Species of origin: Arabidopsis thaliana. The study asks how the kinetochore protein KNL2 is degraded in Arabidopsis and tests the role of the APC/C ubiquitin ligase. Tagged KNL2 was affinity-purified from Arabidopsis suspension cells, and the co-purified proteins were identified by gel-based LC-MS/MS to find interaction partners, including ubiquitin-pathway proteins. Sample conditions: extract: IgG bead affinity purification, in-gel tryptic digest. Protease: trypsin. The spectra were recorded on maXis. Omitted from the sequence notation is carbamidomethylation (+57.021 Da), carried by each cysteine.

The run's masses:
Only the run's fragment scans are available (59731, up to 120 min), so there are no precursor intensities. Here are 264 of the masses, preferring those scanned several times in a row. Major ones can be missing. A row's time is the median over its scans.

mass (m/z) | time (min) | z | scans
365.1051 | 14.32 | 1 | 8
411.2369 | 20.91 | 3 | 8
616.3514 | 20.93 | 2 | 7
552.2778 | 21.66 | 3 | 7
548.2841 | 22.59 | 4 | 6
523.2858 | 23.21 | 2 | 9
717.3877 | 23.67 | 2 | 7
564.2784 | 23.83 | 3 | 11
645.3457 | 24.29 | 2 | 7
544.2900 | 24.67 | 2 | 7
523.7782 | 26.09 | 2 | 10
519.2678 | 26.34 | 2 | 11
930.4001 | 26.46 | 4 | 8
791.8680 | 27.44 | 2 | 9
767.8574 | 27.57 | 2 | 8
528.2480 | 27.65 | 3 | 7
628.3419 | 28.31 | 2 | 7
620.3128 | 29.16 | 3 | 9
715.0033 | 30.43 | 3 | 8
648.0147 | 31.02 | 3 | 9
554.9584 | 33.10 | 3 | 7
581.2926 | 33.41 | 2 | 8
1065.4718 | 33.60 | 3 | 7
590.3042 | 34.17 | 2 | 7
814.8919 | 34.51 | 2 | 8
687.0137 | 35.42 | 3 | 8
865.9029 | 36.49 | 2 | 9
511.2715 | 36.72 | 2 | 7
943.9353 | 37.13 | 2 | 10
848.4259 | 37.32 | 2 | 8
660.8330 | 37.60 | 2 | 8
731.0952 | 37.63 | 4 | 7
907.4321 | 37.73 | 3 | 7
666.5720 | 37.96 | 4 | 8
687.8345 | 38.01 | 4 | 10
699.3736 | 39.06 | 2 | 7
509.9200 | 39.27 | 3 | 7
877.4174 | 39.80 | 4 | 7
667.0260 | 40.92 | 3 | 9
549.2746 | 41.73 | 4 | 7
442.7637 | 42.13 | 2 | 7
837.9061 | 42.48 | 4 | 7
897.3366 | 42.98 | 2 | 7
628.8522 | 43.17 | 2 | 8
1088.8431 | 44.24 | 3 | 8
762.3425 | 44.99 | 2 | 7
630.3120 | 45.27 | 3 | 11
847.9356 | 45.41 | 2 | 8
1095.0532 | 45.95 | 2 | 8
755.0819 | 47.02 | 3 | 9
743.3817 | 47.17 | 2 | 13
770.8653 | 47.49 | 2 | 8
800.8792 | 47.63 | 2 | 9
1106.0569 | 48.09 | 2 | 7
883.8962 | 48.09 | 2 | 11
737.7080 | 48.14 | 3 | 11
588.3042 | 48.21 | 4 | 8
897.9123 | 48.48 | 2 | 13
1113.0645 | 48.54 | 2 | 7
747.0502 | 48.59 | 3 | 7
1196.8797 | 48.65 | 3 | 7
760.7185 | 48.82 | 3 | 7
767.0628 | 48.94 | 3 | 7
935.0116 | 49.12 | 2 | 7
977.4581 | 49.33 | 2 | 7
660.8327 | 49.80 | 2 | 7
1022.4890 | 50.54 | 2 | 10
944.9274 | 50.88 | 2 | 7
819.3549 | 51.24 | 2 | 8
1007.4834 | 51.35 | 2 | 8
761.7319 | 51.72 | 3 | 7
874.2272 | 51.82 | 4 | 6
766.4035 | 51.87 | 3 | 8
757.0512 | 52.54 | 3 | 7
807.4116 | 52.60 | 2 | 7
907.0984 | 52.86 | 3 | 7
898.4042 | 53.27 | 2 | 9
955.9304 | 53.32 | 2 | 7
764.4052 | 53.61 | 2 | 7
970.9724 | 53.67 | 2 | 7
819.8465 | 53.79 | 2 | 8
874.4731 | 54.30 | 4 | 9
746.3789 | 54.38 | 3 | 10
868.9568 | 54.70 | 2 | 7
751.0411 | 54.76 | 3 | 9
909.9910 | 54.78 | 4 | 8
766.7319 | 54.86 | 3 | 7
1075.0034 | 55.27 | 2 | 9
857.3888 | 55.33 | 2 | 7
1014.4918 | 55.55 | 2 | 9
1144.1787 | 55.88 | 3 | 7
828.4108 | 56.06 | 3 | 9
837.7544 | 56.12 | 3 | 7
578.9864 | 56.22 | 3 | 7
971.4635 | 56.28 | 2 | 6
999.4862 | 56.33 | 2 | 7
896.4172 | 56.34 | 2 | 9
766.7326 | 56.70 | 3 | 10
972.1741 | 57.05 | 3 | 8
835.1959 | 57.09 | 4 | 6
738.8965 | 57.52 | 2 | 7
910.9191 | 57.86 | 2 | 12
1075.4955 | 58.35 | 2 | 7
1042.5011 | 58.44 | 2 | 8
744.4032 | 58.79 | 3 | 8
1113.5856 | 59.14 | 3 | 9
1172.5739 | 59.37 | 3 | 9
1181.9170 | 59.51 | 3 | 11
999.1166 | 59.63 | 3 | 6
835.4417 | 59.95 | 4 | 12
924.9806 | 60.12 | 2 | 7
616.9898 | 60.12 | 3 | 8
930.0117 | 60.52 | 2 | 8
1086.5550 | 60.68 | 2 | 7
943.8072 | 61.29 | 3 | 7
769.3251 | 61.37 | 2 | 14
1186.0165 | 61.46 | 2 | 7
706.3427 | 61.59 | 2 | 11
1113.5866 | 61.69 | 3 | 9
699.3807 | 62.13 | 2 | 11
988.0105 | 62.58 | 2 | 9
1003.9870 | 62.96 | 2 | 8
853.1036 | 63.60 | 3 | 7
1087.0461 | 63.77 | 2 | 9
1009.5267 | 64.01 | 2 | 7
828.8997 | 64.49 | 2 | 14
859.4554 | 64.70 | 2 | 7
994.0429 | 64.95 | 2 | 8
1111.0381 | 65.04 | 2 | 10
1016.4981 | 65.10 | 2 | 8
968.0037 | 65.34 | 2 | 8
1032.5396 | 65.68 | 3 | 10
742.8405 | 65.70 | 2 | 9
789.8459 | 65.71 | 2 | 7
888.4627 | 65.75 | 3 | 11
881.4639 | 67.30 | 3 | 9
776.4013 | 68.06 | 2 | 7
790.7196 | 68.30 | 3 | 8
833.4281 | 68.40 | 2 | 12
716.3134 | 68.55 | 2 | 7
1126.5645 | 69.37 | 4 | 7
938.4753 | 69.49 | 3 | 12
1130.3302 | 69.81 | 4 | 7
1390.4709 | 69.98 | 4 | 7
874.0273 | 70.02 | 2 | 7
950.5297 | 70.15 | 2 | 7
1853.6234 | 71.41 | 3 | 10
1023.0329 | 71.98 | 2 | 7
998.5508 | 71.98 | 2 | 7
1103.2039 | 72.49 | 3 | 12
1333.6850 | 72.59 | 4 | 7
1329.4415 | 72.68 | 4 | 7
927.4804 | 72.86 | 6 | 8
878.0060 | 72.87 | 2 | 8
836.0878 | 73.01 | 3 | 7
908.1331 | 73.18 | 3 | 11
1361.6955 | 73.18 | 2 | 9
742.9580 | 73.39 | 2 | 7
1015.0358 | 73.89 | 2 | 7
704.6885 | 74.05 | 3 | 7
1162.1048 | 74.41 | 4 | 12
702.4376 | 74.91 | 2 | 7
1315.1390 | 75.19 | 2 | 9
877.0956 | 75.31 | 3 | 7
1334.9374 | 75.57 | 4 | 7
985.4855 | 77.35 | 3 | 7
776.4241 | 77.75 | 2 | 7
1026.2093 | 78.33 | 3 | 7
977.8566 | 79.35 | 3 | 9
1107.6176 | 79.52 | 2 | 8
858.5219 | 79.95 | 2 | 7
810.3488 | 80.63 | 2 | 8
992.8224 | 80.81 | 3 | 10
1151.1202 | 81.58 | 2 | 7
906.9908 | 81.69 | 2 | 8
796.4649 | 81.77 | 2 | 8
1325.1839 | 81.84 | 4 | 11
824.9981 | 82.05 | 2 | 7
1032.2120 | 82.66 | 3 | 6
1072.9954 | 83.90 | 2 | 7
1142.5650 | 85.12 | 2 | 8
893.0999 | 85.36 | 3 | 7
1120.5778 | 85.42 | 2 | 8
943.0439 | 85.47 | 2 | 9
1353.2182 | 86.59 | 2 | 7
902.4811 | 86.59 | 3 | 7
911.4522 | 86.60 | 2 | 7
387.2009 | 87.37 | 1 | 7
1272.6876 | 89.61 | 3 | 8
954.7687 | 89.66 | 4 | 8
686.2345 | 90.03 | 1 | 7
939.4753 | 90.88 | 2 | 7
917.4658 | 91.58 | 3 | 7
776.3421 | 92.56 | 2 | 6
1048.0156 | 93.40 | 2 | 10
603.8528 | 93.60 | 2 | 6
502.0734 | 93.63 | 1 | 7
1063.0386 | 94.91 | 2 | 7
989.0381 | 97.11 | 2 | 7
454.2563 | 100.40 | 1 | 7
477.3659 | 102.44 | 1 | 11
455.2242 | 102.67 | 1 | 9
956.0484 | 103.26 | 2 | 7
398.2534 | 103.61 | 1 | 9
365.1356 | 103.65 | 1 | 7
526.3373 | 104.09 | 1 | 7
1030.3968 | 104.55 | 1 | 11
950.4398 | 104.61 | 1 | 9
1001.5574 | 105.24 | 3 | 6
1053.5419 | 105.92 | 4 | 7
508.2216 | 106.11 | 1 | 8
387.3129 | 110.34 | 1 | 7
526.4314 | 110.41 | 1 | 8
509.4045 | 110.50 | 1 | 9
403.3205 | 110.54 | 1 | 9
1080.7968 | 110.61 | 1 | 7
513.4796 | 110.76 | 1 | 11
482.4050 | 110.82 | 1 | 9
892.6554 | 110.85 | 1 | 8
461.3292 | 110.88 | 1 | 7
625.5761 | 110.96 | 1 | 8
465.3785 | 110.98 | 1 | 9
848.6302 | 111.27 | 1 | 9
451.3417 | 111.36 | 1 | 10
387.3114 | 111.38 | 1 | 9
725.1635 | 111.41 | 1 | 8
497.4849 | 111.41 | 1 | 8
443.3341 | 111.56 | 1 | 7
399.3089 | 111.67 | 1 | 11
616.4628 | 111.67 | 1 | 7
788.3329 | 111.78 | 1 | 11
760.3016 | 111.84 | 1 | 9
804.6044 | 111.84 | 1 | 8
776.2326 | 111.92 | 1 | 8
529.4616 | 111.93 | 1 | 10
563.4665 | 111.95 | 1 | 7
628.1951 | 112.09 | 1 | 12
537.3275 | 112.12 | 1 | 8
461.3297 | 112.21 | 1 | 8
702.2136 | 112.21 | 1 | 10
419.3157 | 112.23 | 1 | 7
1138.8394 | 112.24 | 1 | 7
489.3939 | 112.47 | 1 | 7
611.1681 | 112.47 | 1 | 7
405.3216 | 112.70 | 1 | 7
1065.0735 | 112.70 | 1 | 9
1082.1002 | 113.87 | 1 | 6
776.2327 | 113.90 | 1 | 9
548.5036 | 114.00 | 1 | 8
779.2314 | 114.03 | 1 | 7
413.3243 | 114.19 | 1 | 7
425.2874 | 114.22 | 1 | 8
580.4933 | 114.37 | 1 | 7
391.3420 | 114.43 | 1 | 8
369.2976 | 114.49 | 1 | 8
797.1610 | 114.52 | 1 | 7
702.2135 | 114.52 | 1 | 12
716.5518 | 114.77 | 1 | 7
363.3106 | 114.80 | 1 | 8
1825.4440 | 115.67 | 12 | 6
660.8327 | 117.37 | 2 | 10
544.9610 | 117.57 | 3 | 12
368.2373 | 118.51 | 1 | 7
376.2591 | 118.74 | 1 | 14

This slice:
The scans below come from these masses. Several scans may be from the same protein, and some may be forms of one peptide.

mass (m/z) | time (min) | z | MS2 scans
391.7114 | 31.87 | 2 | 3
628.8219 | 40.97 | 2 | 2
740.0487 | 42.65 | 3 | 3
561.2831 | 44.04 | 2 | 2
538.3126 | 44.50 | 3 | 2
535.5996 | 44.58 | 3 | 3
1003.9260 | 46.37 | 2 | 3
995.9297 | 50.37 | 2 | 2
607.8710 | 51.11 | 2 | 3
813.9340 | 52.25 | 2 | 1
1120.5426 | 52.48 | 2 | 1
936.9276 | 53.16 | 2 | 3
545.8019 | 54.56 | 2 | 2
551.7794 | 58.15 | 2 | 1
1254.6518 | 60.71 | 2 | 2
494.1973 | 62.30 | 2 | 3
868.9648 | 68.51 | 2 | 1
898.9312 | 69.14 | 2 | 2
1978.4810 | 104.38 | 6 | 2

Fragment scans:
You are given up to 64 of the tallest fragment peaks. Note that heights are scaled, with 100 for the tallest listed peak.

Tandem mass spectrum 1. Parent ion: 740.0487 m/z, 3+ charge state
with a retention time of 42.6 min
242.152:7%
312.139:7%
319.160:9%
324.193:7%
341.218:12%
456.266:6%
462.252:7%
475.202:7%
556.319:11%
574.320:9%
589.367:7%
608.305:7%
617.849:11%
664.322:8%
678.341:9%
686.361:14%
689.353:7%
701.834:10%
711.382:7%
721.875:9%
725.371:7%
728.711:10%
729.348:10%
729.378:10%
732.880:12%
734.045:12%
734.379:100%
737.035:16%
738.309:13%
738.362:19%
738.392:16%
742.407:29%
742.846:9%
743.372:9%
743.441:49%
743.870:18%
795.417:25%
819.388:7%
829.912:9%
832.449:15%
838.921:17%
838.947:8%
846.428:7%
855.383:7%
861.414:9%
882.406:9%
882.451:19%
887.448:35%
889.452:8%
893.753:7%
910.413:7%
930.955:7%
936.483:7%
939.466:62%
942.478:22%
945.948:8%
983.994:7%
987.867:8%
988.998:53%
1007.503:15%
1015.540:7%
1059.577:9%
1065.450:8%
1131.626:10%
Labelled peaks: 734.379 (precursor-NH3³⁺), 939.466 (y17²⁺), 988.998 (y18²⁺), 887.448 (y8), 795.417 (y14²⁺), 882.451 (y16²⁺), 838.921 (y15²⁺), 686.361 (y12²⁺), 341.218 (b3), 734.045 (precursor-H2O³⁺), 721.875 (y13²⁺), 829.912 (y15-H2O²⁺), 319.160 (y3), 242.152 (b2), 324.193 (b3-NH3), 930.955 (y17-NH3²⁺), 1015.540 (y9)
Rank 1: QLVNSSFADLQKPQTELDGK
Match confidence: near certain, 99%
Other contenders: -
From: Delta-1-pyrroline-5-carboxylate synthase A (P5CSA, P54887)

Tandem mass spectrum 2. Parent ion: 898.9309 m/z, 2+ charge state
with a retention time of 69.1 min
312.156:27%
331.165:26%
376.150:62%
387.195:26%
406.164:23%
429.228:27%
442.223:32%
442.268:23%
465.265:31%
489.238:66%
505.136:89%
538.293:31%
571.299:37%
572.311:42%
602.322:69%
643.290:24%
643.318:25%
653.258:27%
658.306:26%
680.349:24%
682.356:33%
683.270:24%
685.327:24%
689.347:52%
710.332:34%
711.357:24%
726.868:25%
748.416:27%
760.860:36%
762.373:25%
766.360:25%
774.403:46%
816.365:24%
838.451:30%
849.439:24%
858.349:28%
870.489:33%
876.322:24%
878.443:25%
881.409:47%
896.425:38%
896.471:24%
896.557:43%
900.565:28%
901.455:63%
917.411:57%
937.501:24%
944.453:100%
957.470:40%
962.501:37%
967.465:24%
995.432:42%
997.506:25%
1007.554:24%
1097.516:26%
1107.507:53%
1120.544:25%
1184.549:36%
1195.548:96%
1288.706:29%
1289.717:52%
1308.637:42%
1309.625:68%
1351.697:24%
Labelled peaks: 1195.548 (y10), 602.322 (b5), 489.238 (b4), 376.150 (b3), 689.347 (b6), 995.432 (y8), 1308.637 (y11), 766.360 (y6), 711.357 (y12²⁺)
Rank 1: DPYLLSLNDMSMEIR
Match confidence: very likely, 90%
Other contenders: -
From: hypothetical protein (AT9943_LOCUS5020, A0A7G2E4G7)

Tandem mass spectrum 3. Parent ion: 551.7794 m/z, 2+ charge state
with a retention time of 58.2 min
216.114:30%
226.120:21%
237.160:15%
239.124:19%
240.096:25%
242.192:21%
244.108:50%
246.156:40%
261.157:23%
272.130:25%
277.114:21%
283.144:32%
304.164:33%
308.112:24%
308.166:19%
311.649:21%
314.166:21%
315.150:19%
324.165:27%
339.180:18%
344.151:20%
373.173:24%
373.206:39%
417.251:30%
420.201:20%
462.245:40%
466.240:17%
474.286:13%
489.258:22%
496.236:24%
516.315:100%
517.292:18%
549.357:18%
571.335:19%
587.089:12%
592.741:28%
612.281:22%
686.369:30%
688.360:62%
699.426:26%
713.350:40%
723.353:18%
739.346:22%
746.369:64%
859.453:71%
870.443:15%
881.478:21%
Labelled peaks: 516.315 (y4), 859.453 (y7), 746.369 (y6), 244.108 (b2), 304.164 (y2), 417.251 (y3), 216.114 (a2), 339.180 (b3-H2O)
Rank 1: GWIDDVLER
Match confidence: near certain, 99%
Other contenders: -
From: hypothetical protein (AT9943_LOCUS5020, A0A7G2E4G7)

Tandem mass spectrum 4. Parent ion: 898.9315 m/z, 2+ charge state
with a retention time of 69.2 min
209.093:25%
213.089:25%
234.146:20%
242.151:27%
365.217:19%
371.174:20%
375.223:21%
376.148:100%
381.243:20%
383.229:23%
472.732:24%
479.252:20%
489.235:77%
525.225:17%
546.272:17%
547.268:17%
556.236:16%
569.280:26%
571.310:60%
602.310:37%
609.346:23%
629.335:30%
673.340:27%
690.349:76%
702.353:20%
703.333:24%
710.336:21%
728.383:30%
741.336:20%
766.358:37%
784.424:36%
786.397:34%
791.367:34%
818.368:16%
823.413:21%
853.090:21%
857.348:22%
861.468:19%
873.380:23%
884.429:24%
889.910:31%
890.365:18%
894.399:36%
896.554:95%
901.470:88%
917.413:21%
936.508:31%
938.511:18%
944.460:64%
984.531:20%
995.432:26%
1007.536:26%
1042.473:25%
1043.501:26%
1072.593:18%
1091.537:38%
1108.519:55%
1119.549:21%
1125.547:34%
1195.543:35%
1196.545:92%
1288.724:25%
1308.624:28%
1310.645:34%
The same precursor as scan 2 and at about the same time. Shared peaks include scan 2's b3, b4, b5, y6, y8, y10 and y11.
Labelled peaks: 376.148 (b3), 489.235 (b4), 1108.519 (y9), 602.310 (b5), 766.358 (y6), 784.424 (b7-H2O), 1195.543 (y10), 889.910 (precursor-H2O²⁺), 1308.624 (y11), 995.432 (y8), 213.089 (b2), 702.353 (y12-H2O²⁺)
Rank 1: DPYLLSLNDMSMEIR
Match confidence: near certain, 99%
Other contenders: -
From: hypothetical protein (AT9943_LOCUS5020, A0A7G2E4G7)

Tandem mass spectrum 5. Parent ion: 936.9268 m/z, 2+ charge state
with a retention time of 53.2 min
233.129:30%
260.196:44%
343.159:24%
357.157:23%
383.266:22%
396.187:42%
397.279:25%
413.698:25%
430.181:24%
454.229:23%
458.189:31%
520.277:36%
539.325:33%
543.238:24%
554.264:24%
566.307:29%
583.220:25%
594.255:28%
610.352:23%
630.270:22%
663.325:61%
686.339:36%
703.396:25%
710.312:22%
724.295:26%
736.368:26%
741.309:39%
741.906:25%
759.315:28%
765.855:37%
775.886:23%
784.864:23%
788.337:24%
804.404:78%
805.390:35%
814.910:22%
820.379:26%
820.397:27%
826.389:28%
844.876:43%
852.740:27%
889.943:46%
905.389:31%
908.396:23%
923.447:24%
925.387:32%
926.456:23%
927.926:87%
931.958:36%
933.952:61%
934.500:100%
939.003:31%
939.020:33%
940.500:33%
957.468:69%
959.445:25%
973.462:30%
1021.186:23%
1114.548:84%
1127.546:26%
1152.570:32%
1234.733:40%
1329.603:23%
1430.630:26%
Labelled peaks: 927.926 (precursor-H2O²⁺), 1114.548 (y8), 804.404 (y6), 260.196 (y2), 844.876 (y14²⁺), 396.187 (b5-H2O), 741.309 (b8-H2O), 765.855 (y12²⁺), 520.277 (y4), 759.315 (b8), 343.159 (b4), 543.238 (b6), 630.270 (b7)
Rank 1: SPASAESEFYHFMELK
Match confidence: near certain, 99%
Other contenders: -
From: hypothetical protein (AT9943_LOCUS5020, A0A7G2E4G7)

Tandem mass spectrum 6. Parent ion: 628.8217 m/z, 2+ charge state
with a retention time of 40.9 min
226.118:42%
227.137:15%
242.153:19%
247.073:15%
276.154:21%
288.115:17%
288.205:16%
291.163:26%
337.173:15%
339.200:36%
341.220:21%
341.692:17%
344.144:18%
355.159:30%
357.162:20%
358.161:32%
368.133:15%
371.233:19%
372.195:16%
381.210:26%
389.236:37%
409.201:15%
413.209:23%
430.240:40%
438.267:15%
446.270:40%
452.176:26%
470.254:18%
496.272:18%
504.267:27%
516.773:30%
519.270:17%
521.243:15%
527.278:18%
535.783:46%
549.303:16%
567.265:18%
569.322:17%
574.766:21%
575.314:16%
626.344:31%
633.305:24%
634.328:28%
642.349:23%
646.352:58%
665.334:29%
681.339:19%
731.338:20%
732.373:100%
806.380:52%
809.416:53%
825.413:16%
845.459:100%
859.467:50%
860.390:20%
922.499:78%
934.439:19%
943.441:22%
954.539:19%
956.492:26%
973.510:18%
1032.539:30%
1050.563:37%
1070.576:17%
Labelled peaks: 732.373 (y6), 845.459 (y7), 535.783 (y9²⁺), 389.236 (y3), 339.200 (int. PQL), 358.161 (int. EDL), 504.267 (y4), 956.492 (y8-NH3), 633.305 (y5), 276.154 (y2), 371.233 (y3-H2O), 527.278 (y9-NH3²⁺), 973.510 (y8), 344.144 (int. VED), 1070.576 (y9), 438.267 (int. PQLV)
Rank 1: ADPQLVEDLEK
Match confidence: near certain, 99%
Other contenders: -
From: RING-type domain-containing protein (AXX17_At3g29050, A0A178VJF6)

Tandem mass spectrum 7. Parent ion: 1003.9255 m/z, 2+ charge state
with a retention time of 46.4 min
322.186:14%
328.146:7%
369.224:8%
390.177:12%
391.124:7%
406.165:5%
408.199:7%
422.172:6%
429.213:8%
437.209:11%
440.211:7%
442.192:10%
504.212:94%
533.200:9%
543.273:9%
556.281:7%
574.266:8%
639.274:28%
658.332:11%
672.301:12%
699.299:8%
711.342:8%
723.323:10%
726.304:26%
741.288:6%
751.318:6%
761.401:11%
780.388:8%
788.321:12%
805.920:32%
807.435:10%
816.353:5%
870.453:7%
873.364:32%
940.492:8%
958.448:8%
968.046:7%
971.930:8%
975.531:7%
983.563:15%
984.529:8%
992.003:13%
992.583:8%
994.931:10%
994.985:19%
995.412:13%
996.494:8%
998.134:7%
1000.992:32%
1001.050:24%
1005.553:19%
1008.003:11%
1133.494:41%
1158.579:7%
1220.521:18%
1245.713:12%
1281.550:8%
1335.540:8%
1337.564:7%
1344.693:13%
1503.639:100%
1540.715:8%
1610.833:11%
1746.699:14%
Labelled peaks: 1503.639 (y13), 504.212 (b4), 1133.494 (y9), 873.364 (y7), 639.274 (y5), 726.304 (y6), 1220.521 (y10), 1746.699 (y15), 322.186 (y2), 995.412 (precursor-NH3²⁺), 672.301 (b6), 437.209 (y3), 994.931 (precursor-H2O²⁺), 1281.550 (b11), 1335.540 (y11), 971.930 (precursor-CH4SO²⁺), 440.211 (b4-CH4SO)
Rank 1: IM[Oxidation]NEPADSPYFSSDDFR
Match confidence: near certain, 99%
Other contenders: -
From: hypothetical protein (AT9943_LOCUS5020, A0A7G2E4G7)

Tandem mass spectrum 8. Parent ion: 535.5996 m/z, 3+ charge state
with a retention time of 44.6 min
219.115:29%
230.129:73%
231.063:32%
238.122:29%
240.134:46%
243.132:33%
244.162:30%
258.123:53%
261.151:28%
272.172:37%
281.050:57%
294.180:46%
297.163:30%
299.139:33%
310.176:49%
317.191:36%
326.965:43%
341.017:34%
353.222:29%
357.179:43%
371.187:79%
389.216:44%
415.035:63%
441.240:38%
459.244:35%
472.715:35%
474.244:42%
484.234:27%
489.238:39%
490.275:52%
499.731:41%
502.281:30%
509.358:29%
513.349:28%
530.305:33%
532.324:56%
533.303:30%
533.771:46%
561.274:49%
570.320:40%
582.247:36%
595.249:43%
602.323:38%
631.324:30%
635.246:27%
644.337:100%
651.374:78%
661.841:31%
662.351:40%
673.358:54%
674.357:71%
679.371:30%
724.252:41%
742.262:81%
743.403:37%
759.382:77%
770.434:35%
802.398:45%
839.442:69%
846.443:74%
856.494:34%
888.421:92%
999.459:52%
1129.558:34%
Labelled peaks: 888.421 (y7), 371.187 (y6-H2O²⁺), 759.382 (y6), 230.129 (a2), 258.123 (b2), 999.459 (y8-NH3), 294.180 (y2), 389.216 (int. FLQ), 499.731 (y8-H2O²⁺), 1129.558 (y9), 243.132 (y4-NH3²⁺), 502.281 (y4), 631.324 (y5)
Rank 1: AWAFLQEQEHAFK
Match confidence: near certain, 99%
Other contenders: -
From: hypothetical protein (AT9943_LOCUS5020, A0A7G2E4G7)

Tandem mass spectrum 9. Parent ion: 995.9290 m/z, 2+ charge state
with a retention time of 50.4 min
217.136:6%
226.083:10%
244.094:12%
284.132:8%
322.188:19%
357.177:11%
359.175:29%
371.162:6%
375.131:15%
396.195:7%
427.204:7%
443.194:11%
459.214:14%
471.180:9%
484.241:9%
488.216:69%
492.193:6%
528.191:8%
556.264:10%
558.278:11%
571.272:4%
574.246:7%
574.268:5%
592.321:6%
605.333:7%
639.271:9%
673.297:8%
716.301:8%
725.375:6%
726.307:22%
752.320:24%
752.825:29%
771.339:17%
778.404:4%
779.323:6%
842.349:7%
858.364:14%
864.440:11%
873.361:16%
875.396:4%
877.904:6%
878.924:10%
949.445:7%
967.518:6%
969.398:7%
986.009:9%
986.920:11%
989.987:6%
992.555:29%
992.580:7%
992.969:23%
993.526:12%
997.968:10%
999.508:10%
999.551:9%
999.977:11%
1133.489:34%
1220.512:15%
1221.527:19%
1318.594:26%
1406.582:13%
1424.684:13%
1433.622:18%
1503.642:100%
Compared with scan 7, the neutral mass is about 15.99 Da lighter. Shared peaks include that scan's y2, y5, y6, y7, y9, y10 and y13. Shifted by that mass: scan 7's b4 to 488.216.
Labelled peaks: 1503.642 (y13), 488.216 (b4), 1133.489 (y9), 752.825 (y13²⁺ iso1), 359.175 (b3), 752.320 (y13²⁺), 726.307 (y6), 322.188 (y2), 771.339 (b7), 873.361 (y7), 1220.512 (y10), 375.131 (int. MNE), 858.364 (b8), 1406.582 (y12), 244.094 (int. NE), 986.920 (precursor-H2O²⁺), 226.083 (int. NE-H2O), 639.271 (y5), 217.136 (a2)
Rank 1: IMNEPADSPYFSSDDFR
Match confidence: near certain, 99%
Other contenders: -
From: hypothetical protein (AT9943_LOCUS5020, A0A7G2E4G7)

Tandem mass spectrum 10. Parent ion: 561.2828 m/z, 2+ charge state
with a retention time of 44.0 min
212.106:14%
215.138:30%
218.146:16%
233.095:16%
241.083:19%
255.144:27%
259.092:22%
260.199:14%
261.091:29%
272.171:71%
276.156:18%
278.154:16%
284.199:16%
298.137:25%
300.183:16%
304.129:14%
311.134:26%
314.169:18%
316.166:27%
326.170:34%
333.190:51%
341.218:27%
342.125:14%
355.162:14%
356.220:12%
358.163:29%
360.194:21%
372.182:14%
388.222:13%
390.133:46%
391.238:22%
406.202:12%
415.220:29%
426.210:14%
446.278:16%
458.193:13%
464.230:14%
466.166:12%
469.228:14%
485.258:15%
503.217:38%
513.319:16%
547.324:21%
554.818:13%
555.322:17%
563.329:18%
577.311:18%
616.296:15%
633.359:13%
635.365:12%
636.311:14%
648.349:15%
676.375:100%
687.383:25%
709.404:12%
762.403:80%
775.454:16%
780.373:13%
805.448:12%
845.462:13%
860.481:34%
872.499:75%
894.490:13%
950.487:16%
Labelled peaks: 762.403 (y6), 391.238 (y3), 278.154 (y2), 633.359 (y5)
Rank 1: EVMEEIIMK
Match confidence: toss-up, 55%
Other contenders: none of these (toss-up, 45%)
From: hypothetical protein (AT9943_LOCUS5020, A0A7G2E4G7), if the peptide is right

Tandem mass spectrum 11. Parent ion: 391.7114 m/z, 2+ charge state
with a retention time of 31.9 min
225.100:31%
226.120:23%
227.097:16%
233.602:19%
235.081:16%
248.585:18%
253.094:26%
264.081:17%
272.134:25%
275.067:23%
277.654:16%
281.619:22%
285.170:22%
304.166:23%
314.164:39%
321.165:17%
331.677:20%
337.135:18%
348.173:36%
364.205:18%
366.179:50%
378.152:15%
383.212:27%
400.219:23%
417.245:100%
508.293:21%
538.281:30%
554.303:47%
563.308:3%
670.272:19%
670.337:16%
Labelled peaks: 417.245 (y4), 366.179 (b3), 554.303 (y5), 348.173 (b3-H2O), 400.219 (y4-NH3), 277.654 (y5²⁺)
Rank 1: VEHNGVK
Match confidence: likely, 65%
Other contenders: none of these (long shot, 35%)
From: Vacuolar protein sorting-associated protein 26A (VPS26A, Q9FJD0) (or a close relative), if the peptide is right

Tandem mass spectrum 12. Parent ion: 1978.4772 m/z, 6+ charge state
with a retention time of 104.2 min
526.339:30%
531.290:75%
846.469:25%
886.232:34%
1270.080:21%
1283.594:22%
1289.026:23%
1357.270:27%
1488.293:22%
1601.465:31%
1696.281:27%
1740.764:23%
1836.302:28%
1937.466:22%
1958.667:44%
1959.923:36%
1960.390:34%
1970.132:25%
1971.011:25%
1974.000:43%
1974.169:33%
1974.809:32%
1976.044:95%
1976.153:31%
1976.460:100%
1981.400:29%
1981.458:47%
Labelled peaks: no assignments
Rank 1: unidentified

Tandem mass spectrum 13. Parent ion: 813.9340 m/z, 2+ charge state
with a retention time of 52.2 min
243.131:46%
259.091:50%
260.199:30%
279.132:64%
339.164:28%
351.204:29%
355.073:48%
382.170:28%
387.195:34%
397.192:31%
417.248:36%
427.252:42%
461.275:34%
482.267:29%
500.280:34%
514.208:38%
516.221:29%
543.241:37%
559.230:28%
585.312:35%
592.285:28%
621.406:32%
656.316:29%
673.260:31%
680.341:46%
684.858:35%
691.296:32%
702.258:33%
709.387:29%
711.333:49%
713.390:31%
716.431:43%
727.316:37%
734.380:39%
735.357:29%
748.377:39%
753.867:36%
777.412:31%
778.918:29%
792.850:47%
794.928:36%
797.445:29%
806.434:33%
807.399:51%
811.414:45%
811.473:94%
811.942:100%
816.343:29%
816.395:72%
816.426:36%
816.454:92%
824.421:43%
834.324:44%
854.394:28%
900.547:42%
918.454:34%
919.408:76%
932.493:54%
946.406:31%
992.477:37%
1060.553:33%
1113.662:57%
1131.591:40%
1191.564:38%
Labelled peaks: 1113.662 (y13), 716.431 (y8), 900.547 (y10), 514.208 (b6), 727.316 (b9), 461.275 (y5)
Rank 1: APGGCAGGVAIALASLGGK
Match confidence: toss-up, 60%
Other contenders: none of these (toss-up, 40%)
From: Fructokinase-like 2, chloroplastic (FLN2, F4I0K2), if the peptide is right

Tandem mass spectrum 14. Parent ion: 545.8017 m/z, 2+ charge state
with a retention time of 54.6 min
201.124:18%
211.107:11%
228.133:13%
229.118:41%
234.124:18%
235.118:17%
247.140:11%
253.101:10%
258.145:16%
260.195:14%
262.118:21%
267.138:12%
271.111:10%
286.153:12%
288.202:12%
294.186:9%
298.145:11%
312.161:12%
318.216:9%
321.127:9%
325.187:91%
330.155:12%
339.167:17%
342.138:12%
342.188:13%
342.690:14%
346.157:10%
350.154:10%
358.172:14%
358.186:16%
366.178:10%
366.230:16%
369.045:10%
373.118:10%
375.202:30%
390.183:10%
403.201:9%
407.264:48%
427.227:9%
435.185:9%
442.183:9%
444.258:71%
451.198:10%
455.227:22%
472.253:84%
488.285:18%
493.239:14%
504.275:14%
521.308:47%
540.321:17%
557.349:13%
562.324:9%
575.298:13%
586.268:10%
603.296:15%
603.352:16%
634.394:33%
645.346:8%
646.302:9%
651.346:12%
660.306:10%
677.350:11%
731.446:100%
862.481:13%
Labelled peaks: 731.446 (y6), 325.187 (int. PLN), 472.253 (int. PLNF), 407.264 (y3), 521.308 (y4), 229.118 (b2), 634.394 (y5), 375.202 (int. LNF), 488.285 (int. LNFL), 201.124 (a2), 366.230 (y6²⁺), 504.275 (y4-NH3), 260.195 (y2), 862.481 (y7), 211.107 (b2-H2O)
Rank 1: EVMPLNFLK
Match confidence: near certain, 99%
Other contenders: -
From: hypothetical protein (AT9943_LOCUS5020, A0A7G2E4G7)

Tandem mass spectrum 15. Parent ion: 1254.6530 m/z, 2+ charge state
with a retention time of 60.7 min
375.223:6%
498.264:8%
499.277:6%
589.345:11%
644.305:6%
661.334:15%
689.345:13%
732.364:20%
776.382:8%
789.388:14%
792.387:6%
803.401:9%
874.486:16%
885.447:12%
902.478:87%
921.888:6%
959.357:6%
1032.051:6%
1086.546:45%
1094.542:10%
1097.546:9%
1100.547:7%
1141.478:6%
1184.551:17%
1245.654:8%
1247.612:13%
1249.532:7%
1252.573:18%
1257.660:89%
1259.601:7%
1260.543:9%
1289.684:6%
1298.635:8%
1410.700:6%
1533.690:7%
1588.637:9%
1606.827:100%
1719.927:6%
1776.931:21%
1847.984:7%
Labelled peaks: 1606.827 (y15), 902.478 (b10), 1776.931 (y17), 732.364 (b8), 1184.551 (y11), 661.334 (b7), 789.388 (b9), 689.345 (y6), 885.447 (b10-NH3), 498.264 (b6), 1245.654 (precursor-H2O²⁺), 776.382 (y7), 1847.984 (y18), 1410.700 (y13), 1719.927 (y16), 375.223 (y3), 644.305 (b7-NH3)
Rank 1: AAVNAAYAGIPVIITSGYSAENIDK
Match confidence: very likely, 90%
Other contenders: -
From: Delta-1-pyrroline-5-carboxylate synthase A (P5CSA, P54887)

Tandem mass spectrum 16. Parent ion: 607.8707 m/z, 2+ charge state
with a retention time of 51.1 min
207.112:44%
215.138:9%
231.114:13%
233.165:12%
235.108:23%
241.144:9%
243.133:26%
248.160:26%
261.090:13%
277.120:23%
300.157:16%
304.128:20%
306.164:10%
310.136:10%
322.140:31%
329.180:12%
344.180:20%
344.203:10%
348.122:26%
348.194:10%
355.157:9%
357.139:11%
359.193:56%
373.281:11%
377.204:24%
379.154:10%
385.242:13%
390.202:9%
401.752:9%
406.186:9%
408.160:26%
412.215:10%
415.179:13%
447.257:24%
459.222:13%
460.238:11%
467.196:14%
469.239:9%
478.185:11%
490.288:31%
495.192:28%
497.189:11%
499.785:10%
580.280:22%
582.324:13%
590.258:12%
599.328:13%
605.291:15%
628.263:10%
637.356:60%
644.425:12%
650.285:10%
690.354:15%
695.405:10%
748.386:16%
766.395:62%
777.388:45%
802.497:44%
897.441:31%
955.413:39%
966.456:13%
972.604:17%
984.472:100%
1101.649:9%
Labelled peaks: 802.497 (y8), 243.133 (b2), 972.604 (y10), 300.157 (b3), 644.425 (y6), 373.281 (y3), 1101.649 (y11), 401.752 (y8²⁺), 215.138 (a2)
Rank 1: LEGLSATGILLK
Match confidence: very likely, 90%
Other contenders: -
From: Protein kinase superfamily protein (AN1_LOCUS10583, A0A654F213)

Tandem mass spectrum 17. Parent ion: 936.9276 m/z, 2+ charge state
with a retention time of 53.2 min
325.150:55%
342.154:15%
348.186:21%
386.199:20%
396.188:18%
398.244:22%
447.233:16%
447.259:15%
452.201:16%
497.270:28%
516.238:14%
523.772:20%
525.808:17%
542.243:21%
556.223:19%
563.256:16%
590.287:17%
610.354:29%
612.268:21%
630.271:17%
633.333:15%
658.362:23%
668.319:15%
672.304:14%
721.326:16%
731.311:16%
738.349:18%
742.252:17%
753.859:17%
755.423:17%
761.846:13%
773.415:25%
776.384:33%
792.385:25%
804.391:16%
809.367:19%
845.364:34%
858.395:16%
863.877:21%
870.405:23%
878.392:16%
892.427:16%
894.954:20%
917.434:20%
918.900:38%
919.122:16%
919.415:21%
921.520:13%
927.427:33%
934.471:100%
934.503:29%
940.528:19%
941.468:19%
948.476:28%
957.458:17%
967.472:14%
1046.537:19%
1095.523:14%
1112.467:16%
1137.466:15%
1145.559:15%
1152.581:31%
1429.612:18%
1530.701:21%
Labelled peaks: 325.150 (b4-H2O), 612.268 (b7-H2O), 863.877 (b15²⁺), 1530.701 (y12), 809.367 (y13²⁺), 396.188 (b5-H2O), 630.271 (b7), 721.326 (y11-H2O²⁺), 967.472 (y7)
Rank 1: SPASAESEFYHFMELK
Match confidence: very likely, 90%
Other contenders: -
From: hypothetical protein (AT9943_LOCUS5020, A0A7G2E4G7)

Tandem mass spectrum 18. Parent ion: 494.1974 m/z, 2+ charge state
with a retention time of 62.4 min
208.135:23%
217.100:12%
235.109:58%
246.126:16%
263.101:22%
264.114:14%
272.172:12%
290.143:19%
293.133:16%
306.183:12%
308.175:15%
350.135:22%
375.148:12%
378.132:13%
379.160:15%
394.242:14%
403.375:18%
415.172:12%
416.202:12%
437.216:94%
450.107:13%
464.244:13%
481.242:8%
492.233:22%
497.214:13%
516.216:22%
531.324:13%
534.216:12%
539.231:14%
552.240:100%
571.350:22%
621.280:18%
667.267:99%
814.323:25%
Labelled peaks: no assignments
Rank 1: no peptide assigned

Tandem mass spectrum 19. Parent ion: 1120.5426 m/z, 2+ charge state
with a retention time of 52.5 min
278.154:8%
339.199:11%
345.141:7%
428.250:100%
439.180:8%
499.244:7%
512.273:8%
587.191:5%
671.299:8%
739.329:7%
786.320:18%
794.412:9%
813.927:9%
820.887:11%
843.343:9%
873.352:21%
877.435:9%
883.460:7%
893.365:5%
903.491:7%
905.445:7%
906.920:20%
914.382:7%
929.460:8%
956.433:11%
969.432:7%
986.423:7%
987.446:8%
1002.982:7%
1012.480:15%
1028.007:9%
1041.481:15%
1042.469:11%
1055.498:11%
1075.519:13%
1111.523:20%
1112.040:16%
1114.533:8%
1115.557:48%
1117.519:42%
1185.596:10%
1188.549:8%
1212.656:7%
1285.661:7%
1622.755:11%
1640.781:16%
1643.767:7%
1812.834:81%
Labelled peaks: 428.250 (y4), 1812.834 (b17), 906.920 (b17²⁺), 1111.523 (precursor-H2O²⁺), 786.320 (b8), 1112.040 (precursor-NH3²⁺), 956.433 (b10), 1055.498 (b11), 1185.596 (y10), 843.343 (b9), 1028.007 (y19²⁺), 671.299 (b7), 1002.982 (b19-H2O²⁺), 499.244 (b5)
Rank 1: GQVVDGDN[Deamidated]GIVYTHQDIPIQA
Match confidence: very likely, 85%
Other contenders: none of these (long shot, 15%)
From: Delta-1-pyrroline-5-carboxylate synthase A (P5CSA, P54887)

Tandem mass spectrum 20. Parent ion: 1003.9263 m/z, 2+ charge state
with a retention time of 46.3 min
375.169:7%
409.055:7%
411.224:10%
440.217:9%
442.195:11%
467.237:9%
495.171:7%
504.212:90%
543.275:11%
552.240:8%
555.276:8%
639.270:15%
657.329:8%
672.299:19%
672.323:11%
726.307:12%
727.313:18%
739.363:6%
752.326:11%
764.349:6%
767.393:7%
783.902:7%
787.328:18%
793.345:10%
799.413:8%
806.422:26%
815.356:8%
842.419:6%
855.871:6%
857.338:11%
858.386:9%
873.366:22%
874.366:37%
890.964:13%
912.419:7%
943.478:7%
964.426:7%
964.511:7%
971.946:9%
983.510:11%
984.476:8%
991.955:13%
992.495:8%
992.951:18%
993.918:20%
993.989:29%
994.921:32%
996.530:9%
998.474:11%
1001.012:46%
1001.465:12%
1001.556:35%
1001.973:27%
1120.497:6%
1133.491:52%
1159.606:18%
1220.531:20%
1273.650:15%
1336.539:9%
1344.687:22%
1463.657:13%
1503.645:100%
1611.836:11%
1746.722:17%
Same precursor as scan 7 and at about the same time. Shared peaks include that scan's b6, y5, y6, y7, y9, y10, y13 and y15.
Labelled peaks: 1503.645 (y13), 504.212 (b4), 1133.491 (y9), 874.366 (b8), 994.921 (precursor-H2O²⁺), 873.366 (y7), 1220.531 (y10), 672.299 (b6), 787.328 (b7), 1746.722 (y15), 639.270 (y5), 726.307 (y6), 752.326 (y13²⁺), 857.338 (b8-NH3), 440.217 (b4-CH4SO), 552.240 (y4), 375.169 (b3)
Rank 1: IM[Oxidation]NEPADSPYFSSDDFR
Match confidence: near certain, 99%
Other contenders: -
From: hypothetical protein (AT9943_LOCUS5020, A0A7G2E4G7)

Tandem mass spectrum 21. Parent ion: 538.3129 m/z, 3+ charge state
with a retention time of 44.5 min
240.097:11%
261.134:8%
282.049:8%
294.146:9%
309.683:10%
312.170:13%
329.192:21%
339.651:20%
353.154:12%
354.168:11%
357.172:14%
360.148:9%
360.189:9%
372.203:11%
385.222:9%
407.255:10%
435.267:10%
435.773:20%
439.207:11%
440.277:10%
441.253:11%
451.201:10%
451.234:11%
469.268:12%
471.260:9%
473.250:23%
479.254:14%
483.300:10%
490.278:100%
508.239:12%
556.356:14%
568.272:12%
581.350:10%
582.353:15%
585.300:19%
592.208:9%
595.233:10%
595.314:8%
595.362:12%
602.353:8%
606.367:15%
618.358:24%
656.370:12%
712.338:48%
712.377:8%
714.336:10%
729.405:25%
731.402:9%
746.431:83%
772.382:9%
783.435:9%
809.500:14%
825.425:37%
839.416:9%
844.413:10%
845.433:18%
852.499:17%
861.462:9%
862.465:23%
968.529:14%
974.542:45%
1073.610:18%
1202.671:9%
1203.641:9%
Labelled peaks: no assignments
Rank 1: unidentified
Part of the spectrum fits: AVLQEVLDQKPAFR (3+, m/z 538.64): 490.278 (y4), 746.431 (y6), 861.462 (y7), 974.542 (y8), 1073.610 (y9)

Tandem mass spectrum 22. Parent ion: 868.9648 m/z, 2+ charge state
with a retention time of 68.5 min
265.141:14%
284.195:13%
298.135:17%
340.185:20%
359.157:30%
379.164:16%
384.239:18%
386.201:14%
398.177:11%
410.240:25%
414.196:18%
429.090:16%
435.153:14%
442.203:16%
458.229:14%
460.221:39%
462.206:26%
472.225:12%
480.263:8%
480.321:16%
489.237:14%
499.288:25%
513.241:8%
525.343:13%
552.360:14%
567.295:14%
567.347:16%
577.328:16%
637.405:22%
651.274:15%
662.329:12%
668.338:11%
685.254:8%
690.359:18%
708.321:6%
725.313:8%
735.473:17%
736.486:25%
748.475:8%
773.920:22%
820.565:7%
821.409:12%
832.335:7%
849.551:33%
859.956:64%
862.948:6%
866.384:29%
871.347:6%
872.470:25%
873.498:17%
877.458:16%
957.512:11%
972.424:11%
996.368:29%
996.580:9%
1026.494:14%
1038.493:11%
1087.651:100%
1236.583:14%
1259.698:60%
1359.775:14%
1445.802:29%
Labelled peaks: 1087.651 (y9), 859.956 (precursor-H2O²⁺), 1259.698 (y11), 460.221 (b4-H2O), 359.157 (int. SVGD), 1445.802 (y13), 340.185 (int. PIE), 379.164 (b3), 972.424 (b9-NH3), 748.475 (y6)
Rank 1: QYSVGDPIEFVLLTR
Match confidence: very likely, 90%
Other contenders: -
From: RING-type domain-containing protein (AXX17_At3g29050, A0A178VJF6)

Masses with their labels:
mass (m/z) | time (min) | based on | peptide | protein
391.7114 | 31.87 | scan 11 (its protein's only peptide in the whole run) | VEHNGVK (uncertain) | VPS26A (or a close relative), if the peptide is right (rests on one peptide)
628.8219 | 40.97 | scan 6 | ADPQLVEDLEK | RING-type domain-containing protein (A0A178VJF6)
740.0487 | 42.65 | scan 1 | QLVNSSFADLQKPQTELDGK | P5CSA
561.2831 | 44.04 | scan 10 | EVMEEIIMK (uncertain) | hypothetical protein (A0A7G2E4G7), if the peptide is right
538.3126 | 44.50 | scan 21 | unknown | -
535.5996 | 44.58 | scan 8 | AWAFLQEQEHAFK | hypothetical protein (A0A7G2E4G7)
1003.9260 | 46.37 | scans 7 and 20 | IM[Oxidation]NEPADSPYFSSDDFR | hypothetical protein (A0A7G2E4G7)
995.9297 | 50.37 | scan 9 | IMNEPADSPYFSSDDFR | hypothetical protein (A0A7G2E4G7)
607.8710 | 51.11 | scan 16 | LEGLSATGILLK | Protein kinase superfamily protein (A0A654F213)
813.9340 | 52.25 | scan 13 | APGGCAGGVAIALASLGGK (uncertain) | FLN2, if the peptide is right
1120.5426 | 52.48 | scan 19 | GQVVDGDN[Deamidated]GIVYTHQDIPIQA | P5CSA
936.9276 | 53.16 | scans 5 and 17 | SPASAESEFYHFMELK | hypothetical protein (A0A7G2E4G7)
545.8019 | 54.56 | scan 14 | EVMPLNFLK | hypothetical protein (A0A7G2E4G7)
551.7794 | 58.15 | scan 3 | GWIDDVLER | hypothetical protein (A0A7G2E4G7)
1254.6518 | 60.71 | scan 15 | AAVNAAYAGIPVIITSGYSAENIDK | P5CSA
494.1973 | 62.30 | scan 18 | unknown | -
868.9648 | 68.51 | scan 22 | QYSVGDPIEFVLLTR | RING-type domain-containing protein (A0A178VJF6)
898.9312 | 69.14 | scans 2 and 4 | DPYLLSLNDMSMEIR | hypothetical protein (A0A7G2E4G7)
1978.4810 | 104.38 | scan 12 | unknown | -

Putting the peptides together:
- Scans 1, 15 and 19: 3 peptides of Delta-1-pyrroline-5-carboxylate synthase A (P5CSA, P54887). These scans cover residues 74-93, 245-269 and 697-717 of its 717 residues.
- Scans 2, 3, 4, 5, 7, 8, 9, 14, 17 and 20: 6 peptides of hypothetical protein (AT9943_LOCUS5020, A0A7G2E4G7). These scans cover residues 252-266, 342-350, 668-683, 697-722 and 878-890 of its 906 residues. Scan 10 may belong here too.
- Scans 6 and 22: 2 peptides of RING-type domain-containing protein (AXX17_At3g29050, A0A178VJF6). These scans cover residues 312-326 and 381-391 of its 772 residues.